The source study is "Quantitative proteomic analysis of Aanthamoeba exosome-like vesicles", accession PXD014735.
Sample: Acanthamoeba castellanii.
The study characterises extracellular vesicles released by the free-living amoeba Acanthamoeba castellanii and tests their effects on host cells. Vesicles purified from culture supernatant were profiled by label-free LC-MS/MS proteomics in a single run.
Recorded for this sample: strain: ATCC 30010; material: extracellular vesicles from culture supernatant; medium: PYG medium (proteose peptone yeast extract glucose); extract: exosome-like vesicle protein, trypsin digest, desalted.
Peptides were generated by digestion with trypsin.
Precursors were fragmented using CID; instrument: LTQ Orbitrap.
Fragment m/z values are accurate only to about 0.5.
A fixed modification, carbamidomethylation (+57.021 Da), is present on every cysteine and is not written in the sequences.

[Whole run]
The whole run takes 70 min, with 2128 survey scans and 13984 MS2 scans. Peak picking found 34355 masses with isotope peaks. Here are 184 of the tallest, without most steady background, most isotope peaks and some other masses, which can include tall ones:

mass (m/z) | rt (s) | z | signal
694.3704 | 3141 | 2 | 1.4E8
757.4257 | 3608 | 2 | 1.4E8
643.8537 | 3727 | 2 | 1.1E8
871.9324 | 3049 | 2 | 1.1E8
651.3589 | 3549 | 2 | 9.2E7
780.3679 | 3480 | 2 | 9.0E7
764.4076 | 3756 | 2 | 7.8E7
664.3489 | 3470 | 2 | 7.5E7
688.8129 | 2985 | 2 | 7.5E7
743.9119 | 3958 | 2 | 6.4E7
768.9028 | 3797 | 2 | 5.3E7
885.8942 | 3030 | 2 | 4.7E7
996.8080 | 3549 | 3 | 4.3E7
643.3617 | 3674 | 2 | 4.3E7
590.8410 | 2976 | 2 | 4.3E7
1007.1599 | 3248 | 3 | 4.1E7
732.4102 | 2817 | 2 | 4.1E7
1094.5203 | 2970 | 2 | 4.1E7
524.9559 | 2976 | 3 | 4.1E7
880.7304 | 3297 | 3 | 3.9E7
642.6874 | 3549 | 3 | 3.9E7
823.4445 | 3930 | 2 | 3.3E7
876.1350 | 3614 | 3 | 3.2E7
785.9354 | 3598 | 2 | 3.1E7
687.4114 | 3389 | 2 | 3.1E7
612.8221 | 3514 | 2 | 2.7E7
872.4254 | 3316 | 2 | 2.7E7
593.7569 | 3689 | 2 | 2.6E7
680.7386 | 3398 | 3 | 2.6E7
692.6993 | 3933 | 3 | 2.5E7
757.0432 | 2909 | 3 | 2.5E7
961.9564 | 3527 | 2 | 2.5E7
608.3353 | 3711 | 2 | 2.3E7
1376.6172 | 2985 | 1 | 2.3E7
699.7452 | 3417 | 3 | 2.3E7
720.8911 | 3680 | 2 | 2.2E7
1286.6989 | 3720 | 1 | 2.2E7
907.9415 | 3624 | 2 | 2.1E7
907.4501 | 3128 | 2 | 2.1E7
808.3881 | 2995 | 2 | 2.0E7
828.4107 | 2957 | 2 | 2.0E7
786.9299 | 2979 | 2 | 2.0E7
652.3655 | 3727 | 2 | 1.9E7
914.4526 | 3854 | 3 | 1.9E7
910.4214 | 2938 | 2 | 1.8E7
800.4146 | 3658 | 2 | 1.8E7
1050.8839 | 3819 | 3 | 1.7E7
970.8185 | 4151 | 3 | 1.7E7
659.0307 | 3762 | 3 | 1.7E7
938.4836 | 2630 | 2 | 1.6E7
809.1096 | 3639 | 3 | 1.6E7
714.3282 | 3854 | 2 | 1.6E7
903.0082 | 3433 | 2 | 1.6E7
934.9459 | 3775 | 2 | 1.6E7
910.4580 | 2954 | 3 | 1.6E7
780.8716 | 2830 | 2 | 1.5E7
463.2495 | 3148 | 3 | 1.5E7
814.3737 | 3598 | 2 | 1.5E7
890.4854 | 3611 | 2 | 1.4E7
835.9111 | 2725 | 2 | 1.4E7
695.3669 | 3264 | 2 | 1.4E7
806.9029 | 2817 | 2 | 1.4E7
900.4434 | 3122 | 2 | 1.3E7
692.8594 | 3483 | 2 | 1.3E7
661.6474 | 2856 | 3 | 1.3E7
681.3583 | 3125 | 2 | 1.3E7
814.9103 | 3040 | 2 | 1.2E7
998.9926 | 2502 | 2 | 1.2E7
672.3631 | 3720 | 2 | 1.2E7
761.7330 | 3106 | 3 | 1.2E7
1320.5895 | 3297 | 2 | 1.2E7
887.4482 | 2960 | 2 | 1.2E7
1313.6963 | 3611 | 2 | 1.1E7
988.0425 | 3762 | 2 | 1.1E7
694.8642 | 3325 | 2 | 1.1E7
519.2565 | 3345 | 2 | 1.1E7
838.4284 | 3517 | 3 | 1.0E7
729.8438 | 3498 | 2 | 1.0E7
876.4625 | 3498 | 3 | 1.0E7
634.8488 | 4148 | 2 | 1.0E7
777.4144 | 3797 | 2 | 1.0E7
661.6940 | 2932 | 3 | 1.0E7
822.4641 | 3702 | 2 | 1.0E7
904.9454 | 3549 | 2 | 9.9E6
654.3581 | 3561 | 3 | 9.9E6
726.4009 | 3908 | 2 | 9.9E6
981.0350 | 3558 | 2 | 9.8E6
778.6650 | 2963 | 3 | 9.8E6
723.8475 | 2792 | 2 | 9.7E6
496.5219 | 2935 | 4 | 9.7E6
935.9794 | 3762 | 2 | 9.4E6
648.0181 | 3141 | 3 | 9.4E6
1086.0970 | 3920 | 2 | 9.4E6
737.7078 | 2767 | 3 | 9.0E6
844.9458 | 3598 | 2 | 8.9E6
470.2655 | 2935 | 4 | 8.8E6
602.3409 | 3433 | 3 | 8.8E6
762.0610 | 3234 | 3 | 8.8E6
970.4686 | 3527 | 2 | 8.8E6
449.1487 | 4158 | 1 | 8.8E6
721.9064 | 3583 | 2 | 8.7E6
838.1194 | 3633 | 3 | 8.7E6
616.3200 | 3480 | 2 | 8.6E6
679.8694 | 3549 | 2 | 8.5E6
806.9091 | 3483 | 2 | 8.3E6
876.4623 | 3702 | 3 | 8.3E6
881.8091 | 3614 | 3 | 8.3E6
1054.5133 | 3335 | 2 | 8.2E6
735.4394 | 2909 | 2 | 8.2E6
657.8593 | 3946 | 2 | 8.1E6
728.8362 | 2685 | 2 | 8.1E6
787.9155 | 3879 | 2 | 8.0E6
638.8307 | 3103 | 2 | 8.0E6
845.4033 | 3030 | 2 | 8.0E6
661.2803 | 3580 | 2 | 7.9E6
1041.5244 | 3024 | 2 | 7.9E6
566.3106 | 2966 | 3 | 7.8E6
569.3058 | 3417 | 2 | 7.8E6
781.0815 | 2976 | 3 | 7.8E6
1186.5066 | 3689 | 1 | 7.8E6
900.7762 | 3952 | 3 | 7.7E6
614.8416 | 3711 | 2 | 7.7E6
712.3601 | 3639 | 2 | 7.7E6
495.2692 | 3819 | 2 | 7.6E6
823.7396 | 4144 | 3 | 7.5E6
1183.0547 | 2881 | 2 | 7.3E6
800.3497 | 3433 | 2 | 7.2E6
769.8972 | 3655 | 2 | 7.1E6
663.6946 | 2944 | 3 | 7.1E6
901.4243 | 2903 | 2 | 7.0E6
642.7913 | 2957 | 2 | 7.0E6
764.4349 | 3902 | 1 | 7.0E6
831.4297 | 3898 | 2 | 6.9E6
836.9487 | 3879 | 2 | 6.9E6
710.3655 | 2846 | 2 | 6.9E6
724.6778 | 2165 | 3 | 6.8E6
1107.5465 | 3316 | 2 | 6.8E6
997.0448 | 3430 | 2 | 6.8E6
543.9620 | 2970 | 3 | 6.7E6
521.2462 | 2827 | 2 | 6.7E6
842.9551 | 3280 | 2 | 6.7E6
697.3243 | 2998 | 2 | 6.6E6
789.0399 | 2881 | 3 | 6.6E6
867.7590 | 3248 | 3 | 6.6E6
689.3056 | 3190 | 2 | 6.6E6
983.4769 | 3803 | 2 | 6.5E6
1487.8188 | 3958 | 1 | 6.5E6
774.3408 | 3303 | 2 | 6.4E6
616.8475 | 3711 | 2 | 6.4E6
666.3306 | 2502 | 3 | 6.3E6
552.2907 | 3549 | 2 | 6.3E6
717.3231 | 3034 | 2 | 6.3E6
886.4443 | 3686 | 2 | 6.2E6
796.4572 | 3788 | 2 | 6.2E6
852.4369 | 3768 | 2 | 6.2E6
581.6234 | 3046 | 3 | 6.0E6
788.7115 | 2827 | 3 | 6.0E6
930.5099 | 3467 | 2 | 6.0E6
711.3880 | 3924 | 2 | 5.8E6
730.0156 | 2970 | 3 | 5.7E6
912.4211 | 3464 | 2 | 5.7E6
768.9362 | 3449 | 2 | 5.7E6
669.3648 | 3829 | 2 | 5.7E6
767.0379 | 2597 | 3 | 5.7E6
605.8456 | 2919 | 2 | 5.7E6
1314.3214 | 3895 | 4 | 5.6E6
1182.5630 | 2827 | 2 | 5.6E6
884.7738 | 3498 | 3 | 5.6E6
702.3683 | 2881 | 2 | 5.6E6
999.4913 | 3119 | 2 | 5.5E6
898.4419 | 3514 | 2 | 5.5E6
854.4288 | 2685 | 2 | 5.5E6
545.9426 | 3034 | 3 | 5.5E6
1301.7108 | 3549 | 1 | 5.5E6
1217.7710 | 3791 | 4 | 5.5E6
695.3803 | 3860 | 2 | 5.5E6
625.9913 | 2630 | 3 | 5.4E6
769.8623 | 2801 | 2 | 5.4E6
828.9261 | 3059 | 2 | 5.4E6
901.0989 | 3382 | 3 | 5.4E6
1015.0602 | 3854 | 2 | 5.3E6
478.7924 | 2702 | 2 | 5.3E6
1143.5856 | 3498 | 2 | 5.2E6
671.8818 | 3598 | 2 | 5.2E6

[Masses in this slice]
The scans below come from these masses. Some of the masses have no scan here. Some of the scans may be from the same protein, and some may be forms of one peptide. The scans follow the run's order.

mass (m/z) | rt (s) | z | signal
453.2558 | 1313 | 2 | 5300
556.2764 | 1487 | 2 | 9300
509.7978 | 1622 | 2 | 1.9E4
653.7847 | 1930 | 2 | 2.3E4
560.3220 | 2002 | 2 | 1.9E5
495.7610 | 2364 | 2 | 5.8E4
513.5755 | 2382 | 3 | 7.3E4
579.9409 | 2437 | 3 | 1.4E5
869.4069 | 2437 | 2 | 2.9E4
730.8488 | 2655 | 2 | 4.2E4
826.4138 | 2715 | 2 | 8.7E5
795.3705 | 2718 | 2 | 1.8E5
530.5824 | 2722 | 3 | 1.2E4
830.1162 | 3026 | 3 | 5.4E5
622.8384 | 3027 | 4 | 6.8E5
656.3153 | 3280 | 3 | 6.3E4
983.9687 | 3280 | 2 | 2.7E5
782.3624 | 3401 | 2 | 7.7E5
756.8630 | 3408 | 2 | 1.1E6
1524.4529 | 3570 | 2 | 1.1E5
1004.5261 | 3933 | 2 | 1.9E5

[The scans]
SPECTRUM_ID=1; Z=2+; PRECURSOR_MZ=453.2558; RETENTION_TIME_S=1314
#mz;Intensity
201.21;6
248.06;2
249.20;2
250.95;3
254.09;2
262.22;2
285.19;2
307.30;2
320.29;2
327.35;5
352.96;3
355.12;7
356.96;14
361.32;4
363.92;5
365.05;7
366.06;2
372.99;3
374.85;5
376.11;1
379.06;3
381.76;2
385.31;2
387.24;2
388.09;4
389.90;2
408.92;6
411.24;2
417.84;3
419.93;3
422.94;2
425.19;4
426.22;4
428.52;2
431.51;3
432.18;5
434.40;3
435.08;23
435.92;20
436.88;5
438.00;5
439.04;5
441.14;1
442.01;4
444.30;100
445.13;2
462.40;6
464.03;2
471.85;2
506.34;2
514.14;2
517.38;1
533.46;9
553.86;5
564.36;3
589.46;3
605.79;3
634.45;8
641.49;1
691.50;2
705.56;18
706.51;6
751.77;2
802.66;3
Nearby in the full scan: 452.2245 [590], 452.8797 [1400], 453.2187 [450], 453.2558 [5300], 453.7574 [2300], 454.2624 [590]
Best candidate: LSATATVSR
Estimated confidence: firm
Explained peaks: 201.21 -> b2, 361.32 -> y3, 462.40 -> y4, 533.46 -> y5, 634.45 -> y6, 705.56 -> y7, 706.51 -> y7 isotope

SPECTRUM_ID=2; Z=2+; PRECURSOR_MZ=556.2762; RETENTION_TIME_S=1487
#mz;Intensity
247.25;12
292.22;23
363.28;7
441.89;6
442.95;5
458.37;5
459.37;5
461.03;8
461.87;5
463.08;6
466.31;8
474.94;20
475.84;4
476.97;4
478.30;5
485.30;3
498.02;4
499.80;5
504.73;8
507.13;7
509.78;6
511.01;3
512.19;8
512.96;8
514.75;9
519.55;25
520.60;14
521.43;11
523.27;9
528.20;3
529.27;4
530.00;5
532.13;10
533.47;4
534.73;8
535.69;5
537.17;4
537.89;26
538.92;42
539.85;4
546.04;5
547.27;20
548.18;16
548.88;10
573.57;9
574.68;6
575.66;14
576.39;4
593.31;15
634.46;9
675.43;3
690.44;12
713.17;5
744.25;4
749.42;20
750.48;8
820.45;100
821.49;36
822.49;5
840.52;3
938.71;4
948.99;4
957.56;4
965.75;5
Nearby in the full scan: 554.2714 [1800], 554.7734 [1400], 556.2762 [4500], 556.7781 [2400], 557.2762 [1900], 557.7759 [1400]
Best candidate: YKADDVCLK
Estimated confidence: firm
Explained peaks: 292.22 -> b2, 363.28 -> b3, 474.94 -> y8++, 478.30 -> b4, 547.27 -> precursor-H2O++, 593.31 -> b5, 634.46 -> y5, 675.43 -> b6-NH3, 749.42 -> y6, 750.48 -> y6 isotope, 820.45 -> y7, 821.49 -> y7 isotope

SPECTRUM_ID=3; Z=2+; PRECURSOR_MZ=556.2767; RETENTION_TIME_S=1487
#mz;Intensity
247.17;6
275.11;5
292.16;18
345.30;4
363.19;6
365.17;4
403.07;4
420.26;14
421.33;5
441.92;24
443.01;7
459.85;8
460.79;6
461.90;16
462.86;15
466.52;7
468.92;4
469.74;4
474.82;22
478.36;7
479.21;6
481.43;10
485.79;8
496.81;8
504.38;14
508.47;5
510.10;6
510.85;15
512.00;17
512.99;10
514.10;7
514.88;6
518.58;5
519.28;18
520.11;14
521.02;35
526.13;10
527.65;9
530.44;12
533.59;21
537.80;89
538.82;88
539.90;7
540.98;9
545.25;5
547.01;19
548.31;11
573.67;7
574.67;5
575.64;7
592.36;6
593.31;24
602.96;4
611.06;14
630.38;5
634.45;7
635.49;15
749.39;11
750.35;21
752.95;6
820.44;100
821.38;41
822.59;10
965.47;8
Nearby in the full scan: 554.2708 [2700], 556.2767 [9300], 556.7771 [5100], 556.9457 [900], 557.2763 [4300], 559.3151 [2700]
The same precursor as scan 2 and at about the same time. Shared peaks include scan 2's b2, b3, b4, b5, y5, y6 and y7.
Best candidate: YKADDVCLK
Estimated confidence: firm
Explained peaks: 275.11 -> b2-NH3, 292.16 -> b2, 345.30 -> b3-H2O, 363.19 -> b3, 420.26 -> y3, 421.33 -> y3 isotope, 478.36 -> b4, 519.28 -> y4, 593.31 -> b5, 634.45 -> y5, 749.39 -> y6, 820.44 -> y7, 821.38 -> y7 isotope, 965.47 -> b8

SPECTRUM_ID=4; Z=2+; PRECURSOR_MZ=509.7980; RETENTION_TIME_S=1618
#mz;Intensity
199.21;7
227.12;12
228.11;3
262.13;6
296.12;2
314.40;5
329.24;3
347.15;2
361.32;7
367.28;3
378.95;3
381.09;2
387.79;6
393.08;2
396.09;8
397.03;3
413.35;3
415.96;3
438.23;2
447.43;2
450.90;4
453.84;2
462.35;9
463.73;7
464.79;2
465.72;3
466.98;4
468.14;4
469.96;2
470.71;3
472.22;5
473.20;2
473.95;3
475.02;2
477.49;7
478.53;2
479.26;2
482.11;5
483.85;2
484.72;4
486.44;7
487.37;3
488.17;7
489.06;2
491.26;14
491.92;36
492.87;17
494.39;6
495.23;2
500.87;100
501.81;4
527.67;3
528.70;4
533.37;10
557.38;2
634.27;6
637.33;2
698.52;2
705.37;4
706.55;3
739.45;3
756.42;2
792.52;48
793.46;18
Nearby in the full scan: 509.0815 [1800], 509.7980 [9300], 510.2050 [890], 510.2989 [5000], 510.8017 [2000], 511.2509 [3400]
Compared with scan 1, this peptide measures about 113.08 Da heavier. The peaks in common include that scan's y3, y4, y5 and y7. Moved by the same mass: that scan's b2 to 314.40 (b3 here).
Best candidate: LLSATATVSR
Estimated confidence: firm
Explained peaks: 199.21 -> a2, 227.12 -> b2, 262.13 -> y2, 314.40 -> b3, 361.32 -> y3, 367.28 -> b4-H2O, 462.35 -> y4, 486.44 -> b5, 487.37 -> b5 isotope, 500.87 -> precursor-H2O++, 533.37 -> y5, 557.38 -> b6, 705.37 -> y7, 706.55 -> y7 isotope, 739.45 -> b8-H2O, 792.52 -> y8, 793.46 -> y8 isotope

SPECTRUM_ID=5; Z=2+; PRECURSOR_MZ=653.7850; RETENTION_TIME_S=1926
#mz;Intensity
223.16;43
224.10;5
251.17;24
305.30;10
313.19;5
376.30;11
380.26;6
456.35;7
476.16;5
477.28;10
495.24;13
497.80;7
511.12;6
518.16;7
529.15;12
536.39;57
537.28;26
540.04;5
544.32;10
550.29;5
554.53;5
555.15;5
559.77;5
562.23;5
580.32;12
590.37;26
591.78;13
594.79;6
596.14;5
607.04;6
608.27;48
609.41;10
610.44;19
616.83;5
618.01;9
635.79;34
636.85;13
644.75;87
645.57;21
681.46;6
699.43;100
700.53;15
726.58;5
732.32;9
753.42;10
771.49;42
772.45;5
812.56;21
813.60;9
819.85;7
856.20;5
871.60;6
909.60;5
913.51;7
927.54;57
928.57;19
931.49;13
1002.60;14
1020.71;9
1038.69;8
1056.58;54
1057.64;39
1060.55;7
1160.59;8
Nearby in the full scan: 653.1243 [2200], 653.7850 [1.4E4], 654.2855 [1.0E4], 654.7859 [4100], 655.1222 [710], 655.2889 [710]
Best candidate: SYEDLYCAGTK
Estimated confidence: firm
Explained peaks: 223.16 -> a2, 251.17 -> b2, 305.30 -> y3, 376.30 -> y4, 380.26 -> b3, 477.28 -> b4-H2O, 495.24 -> b4, 529.15 -> y9++, 536.39 -> y5, 537.28 -> y5 isotope, 590.37 -> b5-H2O, 608.27 -> b5, 609.41 -> b5 isotope, 610.44 -> y10++, 644.75 -> precursor-H2O++, 681.46 -> y6-H2O, 699.43 -> y6, 700.53 -> y6 isotope, 753.42 -> b6-H2O, 771.49 -> b6, 772.45 -> b6 isotope, 812.56 -> y7, 813.60 -> y7 isotope, 909.60 -> y8-H2O, 913.51 -> b7-H2O, 927.54 -> y8, 928.57 -> y8 isotope, 931.49 -> b7, 1002.60 -> b8, 1038.69 -> y9-H2O, 1056.58 -> y9, 1057.64 -> y9 isotope, 1160.59 -> b10

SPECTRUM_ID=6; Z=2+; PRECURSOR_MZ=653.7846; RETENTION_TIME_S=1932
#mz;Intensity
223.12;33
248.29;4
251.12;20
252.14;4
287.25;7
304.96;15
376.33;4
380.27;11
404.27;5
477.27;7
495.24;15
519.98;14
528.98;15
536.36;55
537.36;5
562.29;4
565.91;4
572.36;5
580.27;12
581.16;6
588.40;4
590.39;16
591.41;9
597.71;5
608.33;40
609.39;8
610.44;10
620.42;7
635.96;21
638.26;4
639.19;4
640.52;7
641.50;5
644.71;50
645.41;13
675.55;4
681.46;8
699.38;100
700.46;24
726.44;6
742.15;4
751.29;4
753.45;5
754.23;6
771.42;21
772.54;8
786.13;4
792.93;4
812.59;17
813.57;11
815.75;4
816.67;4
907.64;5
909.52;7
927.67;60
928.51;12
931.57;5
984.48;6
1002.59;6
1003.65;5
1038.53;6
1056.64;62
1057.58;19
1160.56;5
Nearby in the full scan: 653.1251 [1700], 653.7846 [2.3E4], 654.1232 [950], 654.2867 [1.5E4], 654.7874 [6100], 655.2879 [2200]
Same precursor as scan 5 and at about the same time. Recurring here: that scan's y4, y5, y6, y7, y8, y9, y9++ and y10++.
Best candidate: SYEDLYCAGTK
Estimated confidence: firm
Explained peaks: 223.12 -> a2, 248.29 -> y2, 251.12 -> b2, 287.25 -> y3-H2O, 376.33 -> y4, 380.27 -> b3, 477.27 -> b4-H2O, 495.24 -> b4, 519.98 -> y9-H2O++, 528.98 -> y9++, 536.36 -> y5, 537.36 -> y5 isotope, 590.39 -> b5-H2O, 608.33 -> b5, 609.39 -> b5 isotope, 610.44 -> y10++, 644.71 -> precursor-H2O++, 681.46 -> y6-H2O, 699.38 -> y6, 700.46 -> y6 isotope, 753.45 -> b6-H2O, 771.42 -> b6, 772.54 -> b6 isotope, 812.59 -> y7, 813.57 -> y7 isotope, 909.52 -> y8-H2O, 927.67 -> y8, 928.51 -> y8 isotope, 931.57 -> b7, 984.48 -> b8-H2O, 1002.59 -> b8, 1003.65 -> b8 isotope, 1038.53 -> y9-H2O, 1056.64 -> y9, 1057.58 -> y9 isotope, 1160.56 -> b10

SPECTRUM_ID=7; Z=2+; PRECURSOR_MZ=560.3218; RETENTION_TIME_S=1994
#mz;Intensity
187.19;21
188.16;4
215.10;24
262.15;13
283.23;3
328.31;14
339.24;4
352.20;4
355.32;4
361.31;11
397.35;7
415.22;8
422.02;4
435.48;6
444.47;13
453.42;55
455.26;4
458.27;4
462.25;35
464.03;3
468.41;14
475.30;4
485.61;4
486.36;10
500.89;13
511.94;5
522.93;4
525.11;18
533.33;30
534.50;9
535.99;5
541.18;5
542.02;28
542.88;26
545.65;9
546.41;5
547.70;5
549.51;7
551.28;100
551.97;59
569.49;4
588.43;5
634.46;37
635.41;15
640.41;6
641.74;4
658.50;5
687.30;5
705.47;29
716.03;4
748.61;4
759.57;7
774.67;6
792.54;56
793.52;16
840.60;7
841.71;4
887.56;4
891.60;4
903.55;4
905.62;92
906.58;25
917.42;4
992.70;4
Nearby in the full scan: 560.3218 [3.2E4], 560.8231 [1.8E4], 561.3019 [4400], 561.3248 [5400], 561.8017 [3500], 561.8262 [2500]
Relative to scan 4, this peptide measures about 101.05 Da heavier. The peaks in common include scan 4's y2, y3, y4, y5, y7 and y8. Moved by the same mass: scan 4's b2 to 328.31 (b3 here), b3 to 415.22 (b4 here), b6 to 658.50 (b7 here).
Best candidate: TLLSATATVSR
Estimated confidence: firm
Explained peaks: 187.19 -> a2, 215.10 -> b2, 262.15 -> y2, 328.31 -> b3, 361.31 -> y3, 397.35 -> b4-H2O, 415.22 -> b4, 444.47 -> y9-H2O++ or y4-H2O, 453.42 -> y9++, 462.25 -> y4, 468.41 -> b5-H2O, 486.36 -> b5, 500.89 -> y10-H2O++, 533.33 -> y5, 534.50 -> y5 isotope, 551.28 -> precursor-H2O++, 569.49 -> b6-H2O, 634.46 -> y6, 635.41 -> y6 isotope, 640.41 -> b7-H2O, 658.50 -> b7, 705.47 -> y7, 759.57 -> b8, 792.54 -> y8, 793.52 -> y8 isotope, 840.60 -> b9-H2O, 841.71 -> b9-H2O isotope, 887.56 -> y9-H2O, 905.62 -> y9, 906.58 -> y9 isotope

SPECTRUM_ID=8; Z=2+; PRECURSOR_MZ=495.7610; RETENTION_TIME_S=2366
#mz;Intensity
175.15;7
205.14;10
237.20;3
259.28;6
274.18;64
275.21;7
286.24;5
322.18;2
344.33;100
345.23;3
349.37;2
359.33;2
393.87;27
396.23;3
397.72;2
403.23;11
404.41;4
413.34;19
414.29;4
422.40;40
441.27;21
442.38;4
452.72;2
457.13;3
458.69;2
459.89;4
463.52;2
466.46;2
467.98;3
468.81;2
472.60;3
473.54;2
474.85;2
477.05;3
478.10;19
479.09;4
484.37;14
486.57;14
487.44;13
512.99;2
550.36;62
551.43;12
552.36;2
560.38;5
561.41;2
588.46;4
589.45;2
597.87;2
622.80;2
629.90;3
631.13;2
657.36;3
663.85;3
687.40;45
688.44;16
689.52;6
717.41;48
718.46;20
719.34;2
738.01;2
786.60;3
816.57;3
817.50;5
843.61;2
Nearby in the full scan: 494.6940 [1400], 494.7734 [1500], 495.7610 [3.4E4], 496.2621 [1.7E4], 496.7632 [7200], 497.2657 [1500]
Best candidate: FGVHFEVR
Estimated confidence: firm
Explained peaks: 175.15 -> y1, 205.14 -> b2, 274.18 -> y2, 286.24 -> b3-H2O, 344.33 -> y5++, 393.87 -> y6++, 403.23 -> y3, 404.41 -> y3 isotope, 413.34 -> y7-H2O++ or a4, 422.40 -> y7++, 441.27 -> b4, 442.38 -> b4 isotope, 486.57 -> precursor-H2O++, 550.36 -> y4, 551.43 -> y4 isotope, 560.38 -> a5, 588.46 -> b5, 687.40 -> y5, 688.44 -> y5 isotope, 717.41 -> b6, 718.46 -> b6 isotope, 816.57 -> b7

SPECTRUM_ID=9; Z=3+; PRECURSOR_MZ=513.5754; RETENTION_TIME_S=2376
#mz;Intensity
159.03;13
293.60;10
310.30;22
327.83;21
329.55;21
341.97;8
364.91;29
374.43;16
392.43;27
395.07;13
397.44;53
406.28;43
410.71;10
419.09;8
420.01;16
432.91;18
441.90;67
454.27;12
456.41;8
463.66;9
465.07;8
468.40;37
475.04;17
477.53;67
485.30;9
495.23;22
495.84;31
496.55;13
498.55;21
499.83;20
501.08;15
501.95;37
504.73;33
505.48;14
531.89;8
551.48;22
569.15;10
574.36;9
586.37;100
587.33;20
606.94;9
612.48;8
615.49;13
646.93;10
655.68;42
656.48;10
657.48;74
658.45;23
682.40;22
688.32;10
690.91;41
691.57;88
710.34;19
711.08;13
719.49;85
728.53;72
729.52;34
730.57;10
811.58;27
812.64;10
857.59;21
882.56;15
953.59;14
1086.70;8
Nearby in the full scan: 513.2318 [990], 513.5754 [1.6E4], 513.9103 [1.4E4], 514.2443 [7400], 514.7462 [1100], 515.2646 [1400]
Best candidate: TGASHDLEAAFEYK
Estimated confidence: firm
Explained peaks: 310.30 -> y2, 341.97 -> b7++, 364.91 -> y6++, 397.44 -> b8-H2O++, 406.28 -> b8++, 432.91 -> b9-H2O++, 441.90 -> b9++, 454.27 -> b5, 468.40 -> b10-H2O++, 477.53 -> b10++, 586.37 -> y4, 587.33 -> y4 isotope, 615.49 -> b12++, 655.68 -> y11++, 657.48 -> y5, 658.45 -> y5 isotope, 682.40 -> b7, 690.91 -> y12++, 719.49 -> y13++, 728.53 -> y6, 729.52 -> y6 isotope, 811.58 -> b8, 812.64 -> b8 isotope, 857.59 -> y7, 882.56 -> b9, 953.59 -> b10

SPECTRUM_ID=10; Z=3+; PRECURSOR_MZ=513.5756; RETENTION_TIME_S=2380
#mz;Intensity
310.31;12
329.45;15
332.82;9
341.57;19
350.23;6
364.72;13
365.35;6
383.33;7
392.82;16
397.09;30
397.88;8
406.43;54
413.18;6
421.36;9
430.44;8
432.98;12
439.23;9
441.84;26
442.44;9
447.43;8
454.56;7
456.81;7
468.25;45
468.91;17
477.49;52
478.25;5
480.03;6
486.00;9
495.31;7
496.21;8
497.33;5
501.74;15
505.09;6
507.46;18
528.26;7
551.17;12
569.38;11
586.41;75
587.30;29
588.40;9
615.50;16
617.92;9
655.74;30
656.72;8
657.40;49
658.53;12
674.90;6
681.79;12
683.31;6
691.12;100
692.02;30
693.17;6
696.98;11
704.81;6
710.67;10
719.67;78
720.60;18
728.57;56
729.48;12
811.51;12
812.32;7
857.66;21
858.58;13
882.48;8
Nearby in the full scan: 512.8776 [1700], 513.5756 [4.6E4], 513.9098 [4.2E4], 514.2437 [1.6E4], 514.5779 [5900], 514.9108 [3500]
Same precursor as scan 9 and at about the same time. The peaks in common include that scan's y2, y4, y5, y6, y7, y11++, y12++ and y13++.
Best candidate: TGASHDLEAAFEYK
Estimated confidence: firm
Explained peaks: 310.31 -> y2, 329.45 -> y5++, 332.82 -> b7-H2O++, 406.43 -> b8++, 421.36 -> y3-H2O, 432.98 -> b9-H2O++, 439.23 -> y3, 441.84 -> b9++, 477.49 -> b10++, 486.00 -> y8++, 551.17 -> b11++, 569.38 -> b6, 586.41 -> y4, 587.30 -> y4 isotope, 615.50 -> b12++, 655.74 -> y11++, 657.40 -> y5, 658.53 -> y5 isotope, 691.12 -> y12++, 696.98 -> b13++, 719.67 -> y13++, 728.57 -> y6, 729.48 -> y6 isotope, 811.51 -> b8, 812.32 -> b8 isotope, 857.66 -> y7, 858.58 -> y7 isotope, 882.48 -> b9

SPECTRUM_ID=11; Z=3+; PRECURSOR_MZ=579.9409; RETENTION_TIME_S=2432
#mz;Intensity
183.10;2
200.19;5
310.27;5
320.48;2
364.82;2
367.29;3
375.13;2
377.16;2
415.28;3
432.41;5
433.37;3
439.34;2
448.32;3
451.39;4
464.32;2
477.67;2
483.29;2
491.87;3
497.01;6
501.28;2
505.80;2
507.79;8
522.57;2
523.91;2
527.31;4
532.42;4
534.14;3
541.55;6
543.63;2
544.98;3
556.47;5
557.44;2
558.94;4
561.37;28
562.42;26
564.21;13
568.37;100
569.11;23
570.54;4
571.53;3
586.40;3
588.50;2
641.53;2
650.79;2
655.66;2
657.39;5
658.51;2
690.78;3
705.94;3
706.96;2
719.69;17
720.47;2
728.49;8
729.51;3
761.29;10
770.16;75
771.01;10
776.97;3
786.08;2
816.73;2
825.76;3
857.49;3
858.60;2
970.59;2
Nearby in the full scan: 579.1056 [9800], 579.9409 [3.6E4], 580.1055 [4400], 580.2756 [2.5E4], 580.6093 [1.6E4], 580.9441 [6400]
Relative to scan 10, the neutral mass is about 199.10 Da heavier. Shared peaks include scan 10's y2, y3, y4, y5, y6, y7 and y13++. Moved by the same mass, divided by the ion's charge: scan 10's b9++ to 541.55 (b11++ here).
Best candidate: AQTGASHDLEAAFEYK
Estimated confidence: firm
Explained peaks: 200.19 -> b2, 310.27 -> y2, 439.34 -> y3, 541.55 -> b11++, 586.40 -> y4, 657.39 -> y5, 658.51 -> y5 isotope, 719.69 -> y13++, 728.49 -> y6, 729.51 -> y6 isotope, 761.29 -> y14-H2O++ or y14-NH3++, 770.16 -> y14++, 857.49 -> y7, 858.60 -> y7 isotope, 970.59 -> y8

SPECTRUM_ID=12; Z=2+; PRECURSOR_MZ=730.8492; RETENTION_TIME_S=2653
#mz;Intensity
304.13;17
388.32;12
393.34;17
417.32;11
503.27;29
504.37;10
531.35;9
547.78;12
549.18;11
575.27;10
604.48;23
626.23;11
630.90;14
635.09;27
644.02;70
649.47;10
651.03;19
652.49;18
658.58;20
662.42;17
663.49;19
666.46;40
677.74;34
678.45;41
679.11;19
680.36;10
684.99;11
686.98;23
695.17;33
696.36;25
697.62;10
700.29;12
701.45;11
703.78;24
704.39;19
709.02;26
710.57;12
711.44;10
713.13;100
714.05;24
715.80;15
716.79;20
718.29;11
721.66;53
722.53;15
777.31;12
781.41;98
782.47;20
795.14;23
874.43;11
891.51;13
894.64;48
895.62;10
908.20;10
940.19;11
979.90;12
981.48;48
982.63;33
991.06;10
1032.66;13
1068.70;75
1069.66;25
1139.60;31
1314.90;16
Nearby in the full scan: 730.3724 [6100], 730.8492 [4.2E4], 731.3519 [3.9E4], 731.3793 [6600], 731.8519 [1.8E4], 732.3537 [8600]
Best candidate: SSFASSLDYDLQK
Estimated confidence: firm
Explained peaks: 304.13 -> b3-H2O, 388.32 -> y3, 393.34 -> b4, 503.27 -> y4, 504.37 -> y4 isotope, 549.18 -> b6-H2O, 644.02 -> y11++, 662.42 -> b7-H2O, 666.46 -> y5, 680.36 -> b7, 721.66 -> precursor-H2O++, 777.31 -> b8-H2O, 781.41 -> y6, 782.47 -> y6 isotope, 894.64 -> y7, 895.62 -> y7 isotope, 981.48 -> y8, 982.63 -> y8 isotope, 1068.70 -> y9, 1069.66 -> y9 isotope, 1139.60 -> y10

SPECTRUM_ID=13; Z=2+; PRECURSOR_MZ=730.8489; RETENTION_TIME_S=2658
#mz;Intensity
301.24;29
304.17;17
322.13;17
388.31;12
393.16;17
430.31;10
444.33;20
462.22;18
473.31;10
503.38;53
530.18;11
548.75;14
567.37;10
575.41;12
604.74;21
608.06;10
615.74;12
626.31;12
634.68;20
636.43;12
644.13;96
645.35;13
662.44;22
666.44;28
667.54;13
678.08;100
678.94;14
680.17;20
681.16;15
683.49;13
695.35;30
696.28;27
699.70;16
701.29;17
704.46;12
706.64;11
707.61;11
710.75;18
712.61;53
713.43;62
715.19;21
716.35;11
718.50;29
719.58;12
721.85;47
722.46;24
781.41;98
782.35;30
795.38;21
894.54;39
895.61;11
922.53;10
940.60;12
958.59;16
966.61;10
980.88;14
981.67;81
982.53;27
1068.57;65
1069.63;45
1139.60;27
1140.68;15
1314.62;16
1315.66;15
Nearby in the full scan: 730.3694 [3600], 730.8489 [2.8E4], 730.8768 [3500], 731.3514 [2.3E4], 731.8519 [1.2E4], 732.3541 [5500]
The same precursor as scan 12 and at about the same time. Recurring here: that scan's y4, y5, y6, y7, y8, y9, y10 and y11++.
Best candidate: SSFASSLDYDLQK
Estimated confidence: firm
Explained peaks: 304.17 -> b3-H2O, 322.13 -> b3, 388.31 -> y3, 393.16 -> b4, 462.22 -> b5-H2O, 503.38 -> y4, 567.37 -> b6, 644.13 -> y11++, 662.44 -> b7-H2O, 666.44 -> y5, 667.54 -> y5 isotope, 721.85 -> precursor-H2O++, 781.41 -> y6, 782.35 -> y6 isotope, 795.38 -> b8, 894.54 -> y7, 895.61 -> y7 isotope, 958.59 -> b9, 981.67 -> y8, 982.53 -> y8 isotope, 1068.57 -> y9, 1069.63 -> y9 isotope, 1139.60 -> y10, 1140.68 -> y10 isotope, 1314.62 -> b12, 1315.66 -> b12 isotope

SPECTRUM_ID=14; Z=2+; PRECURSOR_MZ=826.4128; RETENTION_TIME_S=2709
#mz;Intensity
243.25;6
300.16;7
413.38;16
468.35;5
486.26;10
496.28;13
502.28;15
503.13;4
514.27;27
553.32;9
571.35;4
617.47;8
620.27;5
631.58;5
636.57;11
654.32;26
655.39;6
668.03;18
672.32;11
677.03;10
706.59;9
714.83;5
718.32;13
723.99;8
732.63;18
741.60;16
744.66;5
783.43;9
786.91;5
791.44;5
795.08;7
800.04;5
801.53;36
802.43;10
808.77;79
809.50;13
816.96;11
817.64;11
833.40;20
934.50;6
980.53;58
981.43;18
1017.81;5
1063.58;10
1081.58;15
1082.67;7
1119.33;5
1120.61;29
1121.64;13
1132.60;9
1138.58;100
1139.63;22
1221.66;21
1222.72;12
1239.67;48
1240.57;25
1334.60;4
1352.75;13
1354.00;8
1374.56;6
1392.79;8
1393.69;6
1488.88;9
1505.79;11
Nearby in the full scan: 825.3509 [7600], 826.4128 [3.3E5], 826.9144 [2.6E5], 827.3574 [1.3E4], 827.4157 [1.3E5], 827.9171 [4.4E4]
Best candidate: GLELTGTFDTDNQIK
Estimated confidence: firm
Explained peaks: 243.25 -> y2-NH3, 300.16 -> b3, 413.38 -> b4, 486.26 -> a5, 496.28 -> b5-H2O, 502.28 -> y4, 503.13 -> y4 isotope, 514.27 -> b5, 553.32 -> b6-H2O, 571.35 -> b6, 617.47 -> y5, 620.27 -> y11++, 654.32 -> b7-H2O, 668.03 -> y12-H2O++, 672.32 -> b7, 677.03 -> y12++, 718.32 -> y6, 732.63 -> y13-H2O++, 741.60 -> y13++, 791.44 -> a8, 801.53 -> b8-H2O, 802.43 -> b8-H2O isotope, 817.64 -> precursor-H2O++, 833.40 -> y7, 934.50 -> b9, 980.53 -> y8, 981.43 -> y8 isotope, 1063.58 -> y9-H2O, 1081.58 -> y9, 1082.67 -> y9 isotope, 1120.61 -> y10-H2O, 1121.64 -> y10-H2O isotope, 1132.60 -> b11-H2O, 1138.58 -> y10, 1139.63 -> y10 isotope, 1221.66 -> y11-H2O, 1222.72 -> y11-H2O isotope, 1239.67 -> y11, 1240.57 -> y11 isotope, 1334.60 -> y12-H2O, 1352.75 -> y12, 1374.56 -> b13-H2O, 1392.79 -> b13, 1393.69 -> b13 isotope, 1505.79 -> b14

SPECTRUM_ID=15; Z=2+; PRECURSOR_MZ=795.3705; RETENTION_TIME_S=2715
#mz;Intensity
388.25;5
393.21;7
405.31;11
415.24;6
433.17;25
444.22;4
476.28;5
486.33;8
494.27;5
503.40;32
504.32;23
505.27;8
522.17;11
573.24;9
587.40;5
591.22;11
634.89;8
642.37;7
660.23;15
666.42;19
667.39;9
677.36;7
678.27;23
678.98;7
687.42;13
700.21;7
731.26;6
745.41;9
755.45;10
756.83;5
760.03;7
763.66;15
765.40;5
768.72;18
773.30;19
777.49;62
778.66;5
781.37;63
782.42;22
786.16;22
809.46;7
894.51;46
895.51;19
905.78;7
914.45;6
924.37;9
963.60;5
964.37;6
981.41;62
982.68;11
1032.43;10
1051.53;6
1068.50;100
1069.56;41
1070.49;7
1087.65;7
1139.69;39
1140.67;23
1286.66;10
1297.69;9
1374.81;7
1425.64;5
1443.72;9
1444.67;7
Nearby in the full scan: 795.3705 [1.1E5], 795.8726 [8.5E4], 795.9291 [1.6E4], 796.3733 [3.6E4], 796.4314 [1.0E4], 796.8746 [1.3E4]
Compared with scan 12, this peptide measures about 129.04 Da heavier. Recurring here: that scan's y3, y4, y5, y6, y7, y8, y9 and y10. Shifted by that mass: that scan's b4 to 522.17 (b5 here), b7 to 809.46 (b8 here).
Best candidate: ESSFASSLDYDLQK
Estimated confidence: firm
Explained peaks: 388.25 -> y3, 433.17 -> b4-H2O, 486.33 -> y4-NH3, 494.27 -> a5, 503.40 -> y4, 522.17 -> b5, 591.22 -> b6-H2O, 634.89 -> y11-H2O++, 666.42 -> y5, 667.39 -> y5 isotope, 678.27 -> b7-H2O, 687.42 -> y12++, 781.37 -> y6, 782.42 -> y6 isotope, 786.16 -> precursor-H2O++, 809.46 -> b8, 894.51 -> y7, 895.51 -> y7 isotope, 924.37 -> b9, 963.60 -> y8-H2O, 964.37 -> y8-NH3, 981.41 -> y8, 1051.53 -> y9-NH3, 1068.50 -> y9, 1069.56 -> y9 isotope, 1087.65 -> b10, 1139.69 -> y10, 1140.67 -> y10 isotope, 1286.66 -> y11, 1297.69 -> b12-H2O, 1425.64 -> b13-H2O, 1443.72 -> b13, 1444.67 -> b13 isotope

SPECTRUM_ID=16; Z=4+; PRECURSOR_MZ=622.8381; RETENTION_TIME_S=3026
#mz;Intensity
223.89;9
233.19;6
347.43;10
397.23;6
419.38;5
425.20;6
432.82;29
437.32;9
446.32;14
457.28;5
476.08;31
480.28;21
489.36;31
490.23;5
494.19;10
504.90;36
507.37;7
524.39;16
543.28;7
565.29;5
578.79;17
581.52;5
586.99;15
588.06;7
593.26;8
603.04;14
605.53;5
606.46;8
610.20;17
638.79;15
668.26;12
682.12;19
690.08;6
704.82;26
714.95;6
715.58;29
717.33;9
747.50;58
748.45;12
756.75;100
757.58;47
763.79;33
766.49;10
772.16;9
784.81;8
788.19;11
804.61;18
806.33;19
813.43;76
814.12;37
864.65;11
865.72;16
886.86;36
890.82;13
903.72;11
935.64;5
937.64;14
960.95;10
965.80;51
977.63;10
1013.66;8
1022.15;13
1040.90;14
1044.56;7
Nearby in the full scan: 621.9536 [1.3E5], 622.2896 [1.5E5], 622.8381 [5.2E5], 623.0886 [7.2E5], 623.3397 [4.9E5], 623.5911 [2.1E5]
Best candidate: ALNHLDTVLPAGSHVVFTGLVDGR
Estimated confidence: good
Explained peaks: 223.89 -> y4++, 432.82 -> b8++ or y8++, 446.32 -> y4, 489.36 -> b9++, 504.90 -> y15+++, 704.82 -> b14-H2O++, 717.33 -> y7, 756.75 -> y15++, 763.79 -> b15++, 813.43 -> y16++ or b16++, 864.65 -> y8 or b8, 886.86 -> b17++, 965.80 -> b19++, 977.63 -> b9, 1022.15 -> b20++, 1044.56 -> y10-H2O

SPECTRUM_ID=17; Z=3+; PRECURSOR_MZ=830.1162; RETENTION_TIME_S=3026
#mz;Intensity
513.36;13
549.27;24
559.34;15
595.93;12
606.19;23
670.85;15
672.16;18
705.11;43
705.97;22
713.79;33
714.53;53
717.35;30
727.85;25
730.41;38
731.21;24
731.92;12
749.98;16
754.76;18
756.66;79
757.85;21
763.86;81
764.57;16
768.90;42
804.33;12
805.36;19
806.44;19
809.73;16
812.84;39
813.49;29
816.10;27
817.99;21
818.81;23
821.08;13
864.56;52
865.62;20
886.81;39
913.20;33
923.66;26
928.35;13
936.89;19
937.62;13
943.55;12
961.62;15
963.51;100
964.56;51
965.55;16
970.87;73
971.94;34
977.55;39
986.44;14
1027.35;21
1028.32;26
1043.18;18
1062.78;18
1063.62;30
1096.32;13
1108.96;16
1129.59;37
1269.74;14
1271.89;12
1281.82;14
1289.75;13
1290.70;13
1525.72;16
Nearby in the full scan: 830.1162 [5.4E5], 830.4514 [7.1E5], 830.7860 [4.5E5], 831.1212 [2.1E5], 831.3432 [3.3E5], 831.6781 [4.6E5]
Same neutral mass as scan 16, in a different charge state and at about the same time. Shared peaks include that scan's b9, b15++, b17++, y7 and y15++.
Best candidate: ALNHLDTVLPAGSHVVFTGLVDGR
Estimated confidence: firm
Explained peaks: 549.27 -> b5, 559.34 -> y5, 705.11 -> b14-H2O++, 713.79 -> b14++, 717.35 -> y7, 756.66 -> y15++, 763.86 -> b15++, 768.90 -> y22+++, 806.44 -> y23+++, 812.84 -> y16++ or b16++, 864.56 -> y8 or b8, 886.81 -> b17++, 913.20 -> y18++, 936.89 -> b18++, 963.51 -> y9, 964.56 -> y9 isotope, 970.87 -> y19++, 977.55 -> b9, 1027.35 -> y20++, 1062.78 -> b21-H2O++ or y10, 1129.59 -> b22++, 1289.75 -> b13, 1290.70 -> b13 isotope, 1525.72 -> b15

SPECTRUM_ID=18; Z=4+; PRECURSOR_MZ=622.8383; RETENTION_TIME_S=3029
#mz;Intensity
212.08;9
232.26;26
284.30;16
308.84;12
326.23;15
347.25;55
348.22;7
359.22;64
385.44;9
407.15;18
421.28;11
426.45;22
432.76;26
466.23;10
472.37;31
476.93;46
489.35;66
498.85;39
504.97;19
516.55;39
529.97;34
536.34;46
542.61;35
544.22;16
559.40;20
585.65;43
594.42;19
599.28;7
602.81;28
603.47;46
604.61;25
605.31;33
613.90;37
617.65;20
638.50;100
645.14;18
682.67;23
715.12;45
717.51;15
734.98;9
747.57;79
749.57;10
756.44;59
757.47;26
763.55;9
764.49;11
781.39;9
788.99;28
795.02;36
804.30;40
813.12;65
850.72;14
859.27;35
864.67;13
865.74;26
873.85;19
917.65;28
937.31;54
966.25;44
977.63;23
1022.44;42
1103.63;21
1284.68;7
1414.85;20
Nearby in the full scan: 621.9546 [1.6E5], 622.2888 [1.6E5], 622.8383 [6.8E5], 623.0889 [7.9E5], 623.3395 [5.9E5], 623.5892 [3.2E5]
The same precursor as scan 16 and at about the same time. Shared peaks include that scan's b9, b9++, b15++, b20++, y7, y15++ and y15+++.
Best candidate: ALNHLDTVLPAGSHVVFTGLVDGR
Estimated confidence: firm
Explained peaks: 232.26 -> y2, 308.84 -> y6++, 347.25 -> y3, 359.22 -> y7++, 432.76 -> b8++ or y8++, 472.37 -> y14+++, 489.35 -> b9++, 504.97 -> y15+++, 542.61 -> y16+++ or b16+++, 559.40 -> y5, 599.28 -> y6-NH3, 715.12 -> b21+++, 717.51 -> y7, 756.44 -> y15++, 763.55 -> b15++, 813.12 -> y16++ or b16++, 864.67 -> y8 or b8, 937.31 -> b18++, 977.63 -> b9, 1022.44 -> b20++, 1414.85 -> y14

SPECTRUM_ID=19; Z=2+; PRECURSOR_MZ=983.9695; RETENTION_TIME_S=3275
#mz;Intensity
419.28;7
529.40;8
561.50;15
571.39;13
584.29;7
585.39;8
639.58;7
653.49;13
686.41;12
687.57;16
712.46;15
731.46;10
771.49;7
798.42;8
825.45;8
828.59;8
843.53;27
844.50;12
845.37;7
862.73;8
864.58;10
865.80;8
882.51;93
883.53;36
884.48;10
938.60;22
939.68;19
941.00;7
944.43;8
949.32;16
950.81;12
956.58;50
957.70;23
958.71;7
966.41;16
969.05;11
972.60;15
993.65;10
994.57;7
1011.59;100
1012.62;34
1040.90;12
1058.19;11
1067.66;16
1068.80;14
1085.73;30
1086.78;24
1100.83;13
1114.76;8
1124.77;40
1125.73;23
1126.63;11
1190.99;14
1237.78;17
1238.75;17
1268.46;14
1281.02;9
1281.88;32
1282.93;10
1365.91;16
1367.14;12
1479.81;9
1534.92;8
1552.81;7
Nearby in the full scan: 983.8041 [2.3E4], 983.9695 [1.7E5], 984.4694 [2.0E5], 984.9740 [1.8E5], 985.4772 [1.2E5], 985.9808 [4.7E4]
Best candidate: AGGETWQLIEPVDGFHPN
Estimated confidence: good
Explained peaks: 571.39 -> y5, 584.29 -> b6-H2O, 585.39 -> b6-NH3, 686.41 -> y6, 712.46 -> b7-H2O, 825.45 -> b8-H2O, 843.53 -> b8, 844.50 -> b8 isotope, 864.58 -> y8-H2O, 882.51 -> y8, 883.53 -> y8 isotope, 938.60 -> b9-H2O, 956.58 -> b9, 957.70 -> b9 isotope, 1011.59 -> y9, 1012.62 -> y9 isotope, 1067.66 -> b10-H2O, 1085.73 -> b10, 1086.78 -> b10 isotope, 1124.77 -> y10, 1125.73 -> y10 isotope, 1237.78 -> y11, 1281.88 -> b12, 1282.93 -> b12 isotope, 1365.91 -> y12, 1534.92 -> y13-NH3

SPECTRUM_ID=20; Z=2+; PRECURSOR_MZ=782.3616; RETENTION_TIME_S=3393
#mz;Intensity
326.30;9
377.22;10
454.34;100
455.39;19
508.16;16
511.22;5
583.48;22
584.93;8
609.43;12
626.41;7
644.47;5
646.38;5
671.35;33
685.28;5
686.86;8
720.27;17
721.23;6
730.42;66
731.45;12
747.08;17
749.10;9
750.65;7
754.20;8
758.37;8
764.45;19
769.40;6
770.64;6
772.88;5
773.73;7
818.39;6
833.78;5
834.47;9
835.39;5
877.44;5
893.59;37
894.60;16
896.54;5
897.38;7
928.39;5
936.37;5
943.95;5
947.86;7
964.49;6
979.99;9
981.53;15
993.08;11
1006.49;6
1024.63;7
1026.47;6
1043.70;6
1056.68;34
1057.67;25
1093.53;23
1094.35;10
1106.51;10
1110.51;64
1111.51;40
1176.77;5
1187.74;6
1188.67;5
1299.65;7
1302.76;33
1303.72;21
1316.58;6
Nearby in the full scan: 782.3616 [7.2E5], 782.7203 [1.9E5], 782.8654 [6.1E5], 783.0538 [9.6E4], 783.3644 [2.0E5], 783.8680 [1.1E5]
Best candidate: NFDMYYFEPPLK
Estimated confidence: firm
Explained peaks: 377.22 -> b3, 454.34 -> y4, 455.39 -> y4 isotope, 508.16 -> b4, 583.48 -> y5, 671.35 -> b5, 730.42 -> y6, 731.45 -> y6 isotope, 834.47 -> b6, 835.39 -> b6 isotope, 893.59 -> y7, 894.60 -> y7 isotope, 964.49 -> b7-NH3, 981.53 -> b7, 1056.68 -> y8, 1057.67 -> y8 isotope, 1093.53 -> b8-NH3, 1094.35 -> b8-NH3 isotope, 1110.51 -> b8, 1111.51 -> b8 isotope, 1187.74 -> y9, 1188.67 -> y9 isotope, 1302.76 -> y10, 1303.72 -> y10 isotope

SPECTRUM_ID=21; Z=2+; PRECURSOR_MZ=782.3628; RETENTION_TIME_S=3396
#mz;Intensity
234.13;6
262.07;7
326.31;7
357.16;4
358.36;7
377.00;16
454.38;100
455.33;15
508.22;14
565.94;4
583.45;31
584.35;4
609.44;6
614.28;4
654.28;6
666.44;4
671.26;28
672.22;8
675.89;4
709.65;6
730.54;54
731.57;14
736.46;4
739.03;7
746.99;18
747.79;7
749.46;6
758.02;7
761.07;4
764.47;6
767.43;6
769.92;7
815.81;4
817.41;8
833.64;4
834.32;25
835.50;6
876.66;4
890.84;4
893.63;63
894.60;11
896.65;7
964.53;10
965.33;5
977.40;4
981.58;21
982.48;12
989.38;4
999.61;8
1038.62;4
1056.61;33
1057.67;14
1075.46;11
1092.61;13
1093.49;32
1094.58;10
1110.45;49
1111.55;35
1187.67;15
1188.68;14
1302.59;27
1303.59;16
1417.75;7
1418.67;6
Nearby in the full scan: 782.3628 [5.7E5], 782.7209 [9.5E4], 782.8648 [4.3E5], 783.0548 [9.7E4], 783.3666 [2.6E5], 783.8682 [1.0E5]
Same precursor as scan 20 and at about the same time. Recurring here: that scan's b8, y4, y5, y6, y7, y8, y9 and y10.
Best candidate: NFDMYYFEPPLK
Estimated confidence: firm
Explained peaks: 234.13 -> a2, 262.07 -> b2, 377.00 -> b3, 454.38 -> y4, 455.33 -> y4 isotope, 508.22 -> b4, 583.45 -> y5, 584.35 -> y5 isotope, 654.28 -> b5-NH3, 671.26 -> b5, 672.22 -> b5 isotope, 730.54 -> y6, 731.57 -> y6 isotope, 817.41 -> b6-NH3, 834.32 -> b6, 835.50 -> b6 isotope, 876.66 -> y7-NH3, 893.63 -> y7, 894.60 -> y7 isotope, 964.53 -> b7-NH3, 981.58 -> b7, 982.48 -> b7 isotope, 1038.62 -> y8-H2O, 1056.61 -> y8, 1057.67 -> y8 isotope, 1092.61 -> b8-H2O, 1093.49 -> b8-NH3, 1094.58 -> b8-NH3 isotope, 1110.45 -> b8, 1111.55 -> b8 isotope, 1187.67 -> y9, 1188.68 -> y9 isotope, 1302.59 -> y10, 1303.59 -> y10 isotope, 1417.75 -> b11, 1418.67 -> b11 isotope

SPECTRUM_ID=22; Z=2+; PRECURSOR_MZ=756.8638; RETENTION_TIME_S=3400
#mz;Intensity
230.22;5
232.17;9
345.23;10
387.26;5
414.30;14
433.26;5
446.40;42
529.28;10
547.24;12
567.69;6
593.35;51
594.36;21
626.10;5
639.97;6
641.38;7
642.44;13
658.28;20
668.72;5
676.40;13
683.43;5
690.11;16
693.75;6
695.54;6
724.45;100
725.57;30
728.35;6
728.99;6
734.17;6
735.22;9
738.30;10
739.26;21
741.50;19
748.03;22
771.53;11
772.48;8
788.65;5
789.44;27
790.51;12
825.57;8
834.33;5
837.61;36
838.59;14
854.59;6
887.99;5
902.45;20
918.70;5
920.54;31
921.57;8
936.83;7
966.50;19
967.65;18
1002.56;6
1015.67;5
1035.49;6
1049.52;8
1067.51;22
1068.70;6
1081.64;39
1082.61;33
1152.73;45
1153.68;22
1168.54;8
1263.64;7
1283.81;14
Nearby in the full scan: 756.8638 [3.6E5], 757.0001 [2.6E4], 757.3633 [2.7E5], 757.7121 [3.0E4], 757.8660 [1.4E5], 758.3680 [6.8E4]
Best candidate: TGAMADEIMFTLGR
Estimated confidence: firm
Explained peaks: 230.22 -> b3, 232.17 -> y2, 345.23 -> y3, 414.30 -> b5-H2O, 446.40 -> y4, 529.28 -> b6-H2O, 547.24 -> b6, 593.35 -> y5, 594.36 -> y5 isotope, 642.44 -> y11++, 658.28 -> b7-H2O, 676.40 -> b7, 724.45 -> y6, 725.57 -> y6 isotope, 748.03 -> precursor-H2O++, 771.53 -> b8-H2O, 789.44 -> b8, 790.51 -> b8 isotope, 837.61 -> y7, 838.59 -> y7 isotope, 902.45 -> b9-H2O, 920.54 -> b9, 921.57 -> b9 isotope, 966.50 -> y8, 1049.52 -> b10-H2O, 1067.51 -> b10, 1068.70 -> b10 isotope, 1081.64 -> y9, 1082.61 -> y9 isotope, 1152.73 -> y10, 1153.68 -> y10 isotope, 1168.54 -> b11, 1263.64 -> b12-H2O, 1283.81 -> y11

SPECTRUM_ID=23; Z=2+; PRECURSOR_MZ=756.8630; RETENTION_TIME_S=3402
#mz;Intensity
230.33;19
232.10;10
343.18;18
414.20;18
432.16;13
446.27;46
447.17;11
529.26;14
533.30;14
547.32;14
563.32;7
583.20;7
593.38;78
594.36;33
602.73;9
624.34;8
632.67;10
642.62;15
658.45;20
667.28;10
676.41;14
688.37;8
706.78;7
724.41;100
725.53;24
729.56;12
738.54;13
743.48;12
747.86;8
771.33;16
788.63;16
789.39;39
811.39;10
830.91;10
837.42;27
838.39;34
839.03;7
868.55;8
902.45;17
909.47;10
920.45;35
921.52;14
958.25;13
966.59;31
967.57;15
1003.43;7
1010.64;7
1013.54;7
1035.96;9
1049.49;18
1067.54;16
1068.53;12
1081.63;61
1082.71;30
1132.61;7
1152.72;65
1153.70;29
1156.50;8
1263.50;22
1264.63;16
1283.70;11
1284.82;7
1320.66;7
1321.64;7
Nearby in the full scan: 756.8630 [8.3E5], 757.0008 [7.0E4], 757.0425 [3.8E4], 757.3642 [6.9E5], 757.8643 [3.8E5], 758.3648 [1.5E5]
Same precursor as scan 22 and at about the same time. Recurring here: scan 22's y5, y6, y7, y8, y9, y10, y11 and y11++.
Best candidate: TGAMADEIMFTLGR
Estimated confidence: firm
Explained peaks: 232.10 -> y2, 343.18 -> b4-H2O, 414.20 -> b5-H2O, 432.16 -> b5, 446.27 -> y4, 447.17 -> y4 isotope, 529.26 -> b6-H2O, 547.32 -> b6, 593.38 -> y5, 594.36 -> y5 isotope, 642.62 -> y11++, 676.41 -> b7, 724.41 -> y6, 725.53 -> y6 isotope, 747.86 -> precursor-H2O++, 771.33 -> b8-H2O, 789.39 -> b8, 837.42 -> y7, 902.45 -> b9-H2O, 920.45 -> b9, 921.52 -> b9 isotope, 966.59 -> y8, 967.57 -> y8 isotope, 1049.49 -> b10-H2O, 1067.54 -> b10, 1068.53 -> b10 isotope, 1081.63 -> y9, 1082.71 -> y9 isotope, 1152.72 -> y10, 1153.70 -> y10 isotope, 1283.70 -> y11, 1284.82 -> y11 isotope, 1320.66 -> b13-H2O, 1321.64 -> b13-NH3

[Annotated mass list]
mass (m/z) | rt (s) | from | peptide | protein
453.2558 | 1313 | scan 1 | LSATATVSR | Eukaryotic porin protein (L8GMR7)
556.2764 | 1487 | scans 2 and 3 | YKADDVCLK | Acyloxyacyl hydrolase (L8HD62)
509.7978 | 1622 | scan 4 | LLSATATVSR | Eukaryotic porin protein (L8GMR7)
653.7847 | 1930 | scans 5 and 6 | SYEDLYCAGTK | Acyloxyacyl hydrolase (L8HD62)
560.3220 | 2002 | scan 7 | TLLSATATVSR | Eukaryotic porin protein (L8GMR7)
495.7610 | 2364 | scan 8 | FGVHFEVR | Eukaryotic porin protein (L8GMR7)
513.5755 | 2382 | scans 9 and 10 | TGASHDLEAAFEYK | Eukaryotic porin protein (L8GMR7)
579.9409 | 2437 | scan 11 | AQTGASHDLEAAFEYK | Eukaryotic porin protein (L8GMR7)
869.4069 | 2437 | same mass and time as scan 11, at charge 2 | AQTGASHDLEAAFEYK | Eukaryotic porin protein (L8GMR7)
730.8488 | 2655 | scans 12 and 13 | SSFASSLDYDLQK | Eukaryotic porin protein (L8GMR7)
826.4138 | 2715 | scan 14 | GLELTGTFDTDNQIK | Eukaryotic porin protein (L8GMR7)
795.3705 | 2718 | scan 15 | ESSFASSLDYDLQK | Eukaryotic porin protein (L8GMR7)
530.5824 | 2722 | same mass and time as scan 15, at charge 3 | ESSFASSLDYDLQK | Eukaryotic porin protein (L8GMR7)
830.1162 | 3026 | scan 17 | ALNHLDTVLPAGSHVVFTGLVDGR | Acyloxyacyl hydrolase (L8HD62)
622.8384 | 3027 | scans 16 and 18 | ALNHLDTVLPAGSHVVFTGLVDGR | Acyloxyacyl hydrolase (L8HD62)
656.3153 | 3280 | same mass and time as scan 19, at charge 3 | AGGETWQLIEPVDGFHPN | Acyloxyacyl hydrolase (L8HD62)
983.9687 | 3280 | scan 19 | AGGETWQLIEPVDGFHPN | Acyloxyacyl hydrolase (L8HD62)
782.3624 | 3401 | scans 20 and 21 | NFDMYYFEPPLK | Acyloxyacyl hydrolase (L8HD62)
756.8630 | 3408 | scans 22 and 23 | TGAMADEIMFTLGR | Acyloxyacyl hydrolase (L8HD62)
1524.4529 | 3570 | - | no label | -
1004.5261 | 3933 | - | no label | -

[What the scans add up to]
- Scans 1, 4, 7, 8, 9, 10, 11, 12, 13, 14 and 15: 9 peptides of Eukaryotic porin protein (ACA1_105930, L8GMR7). These scans cover residues 89-103, 122-137, 156-166, 237-250 and 311-318 of its 319 residues.
- Scans 2, 3, 5, 6, 16, 17, 18, 19, 20, 21, 22 and 23: 6 peptides of Acyloxyacyl hydrolase (ACA1_253120, L8HD62). These scans cover residues 115-123, 263-273, 366-379, 421-444, 517-528 and 537-554 of its 596 residues.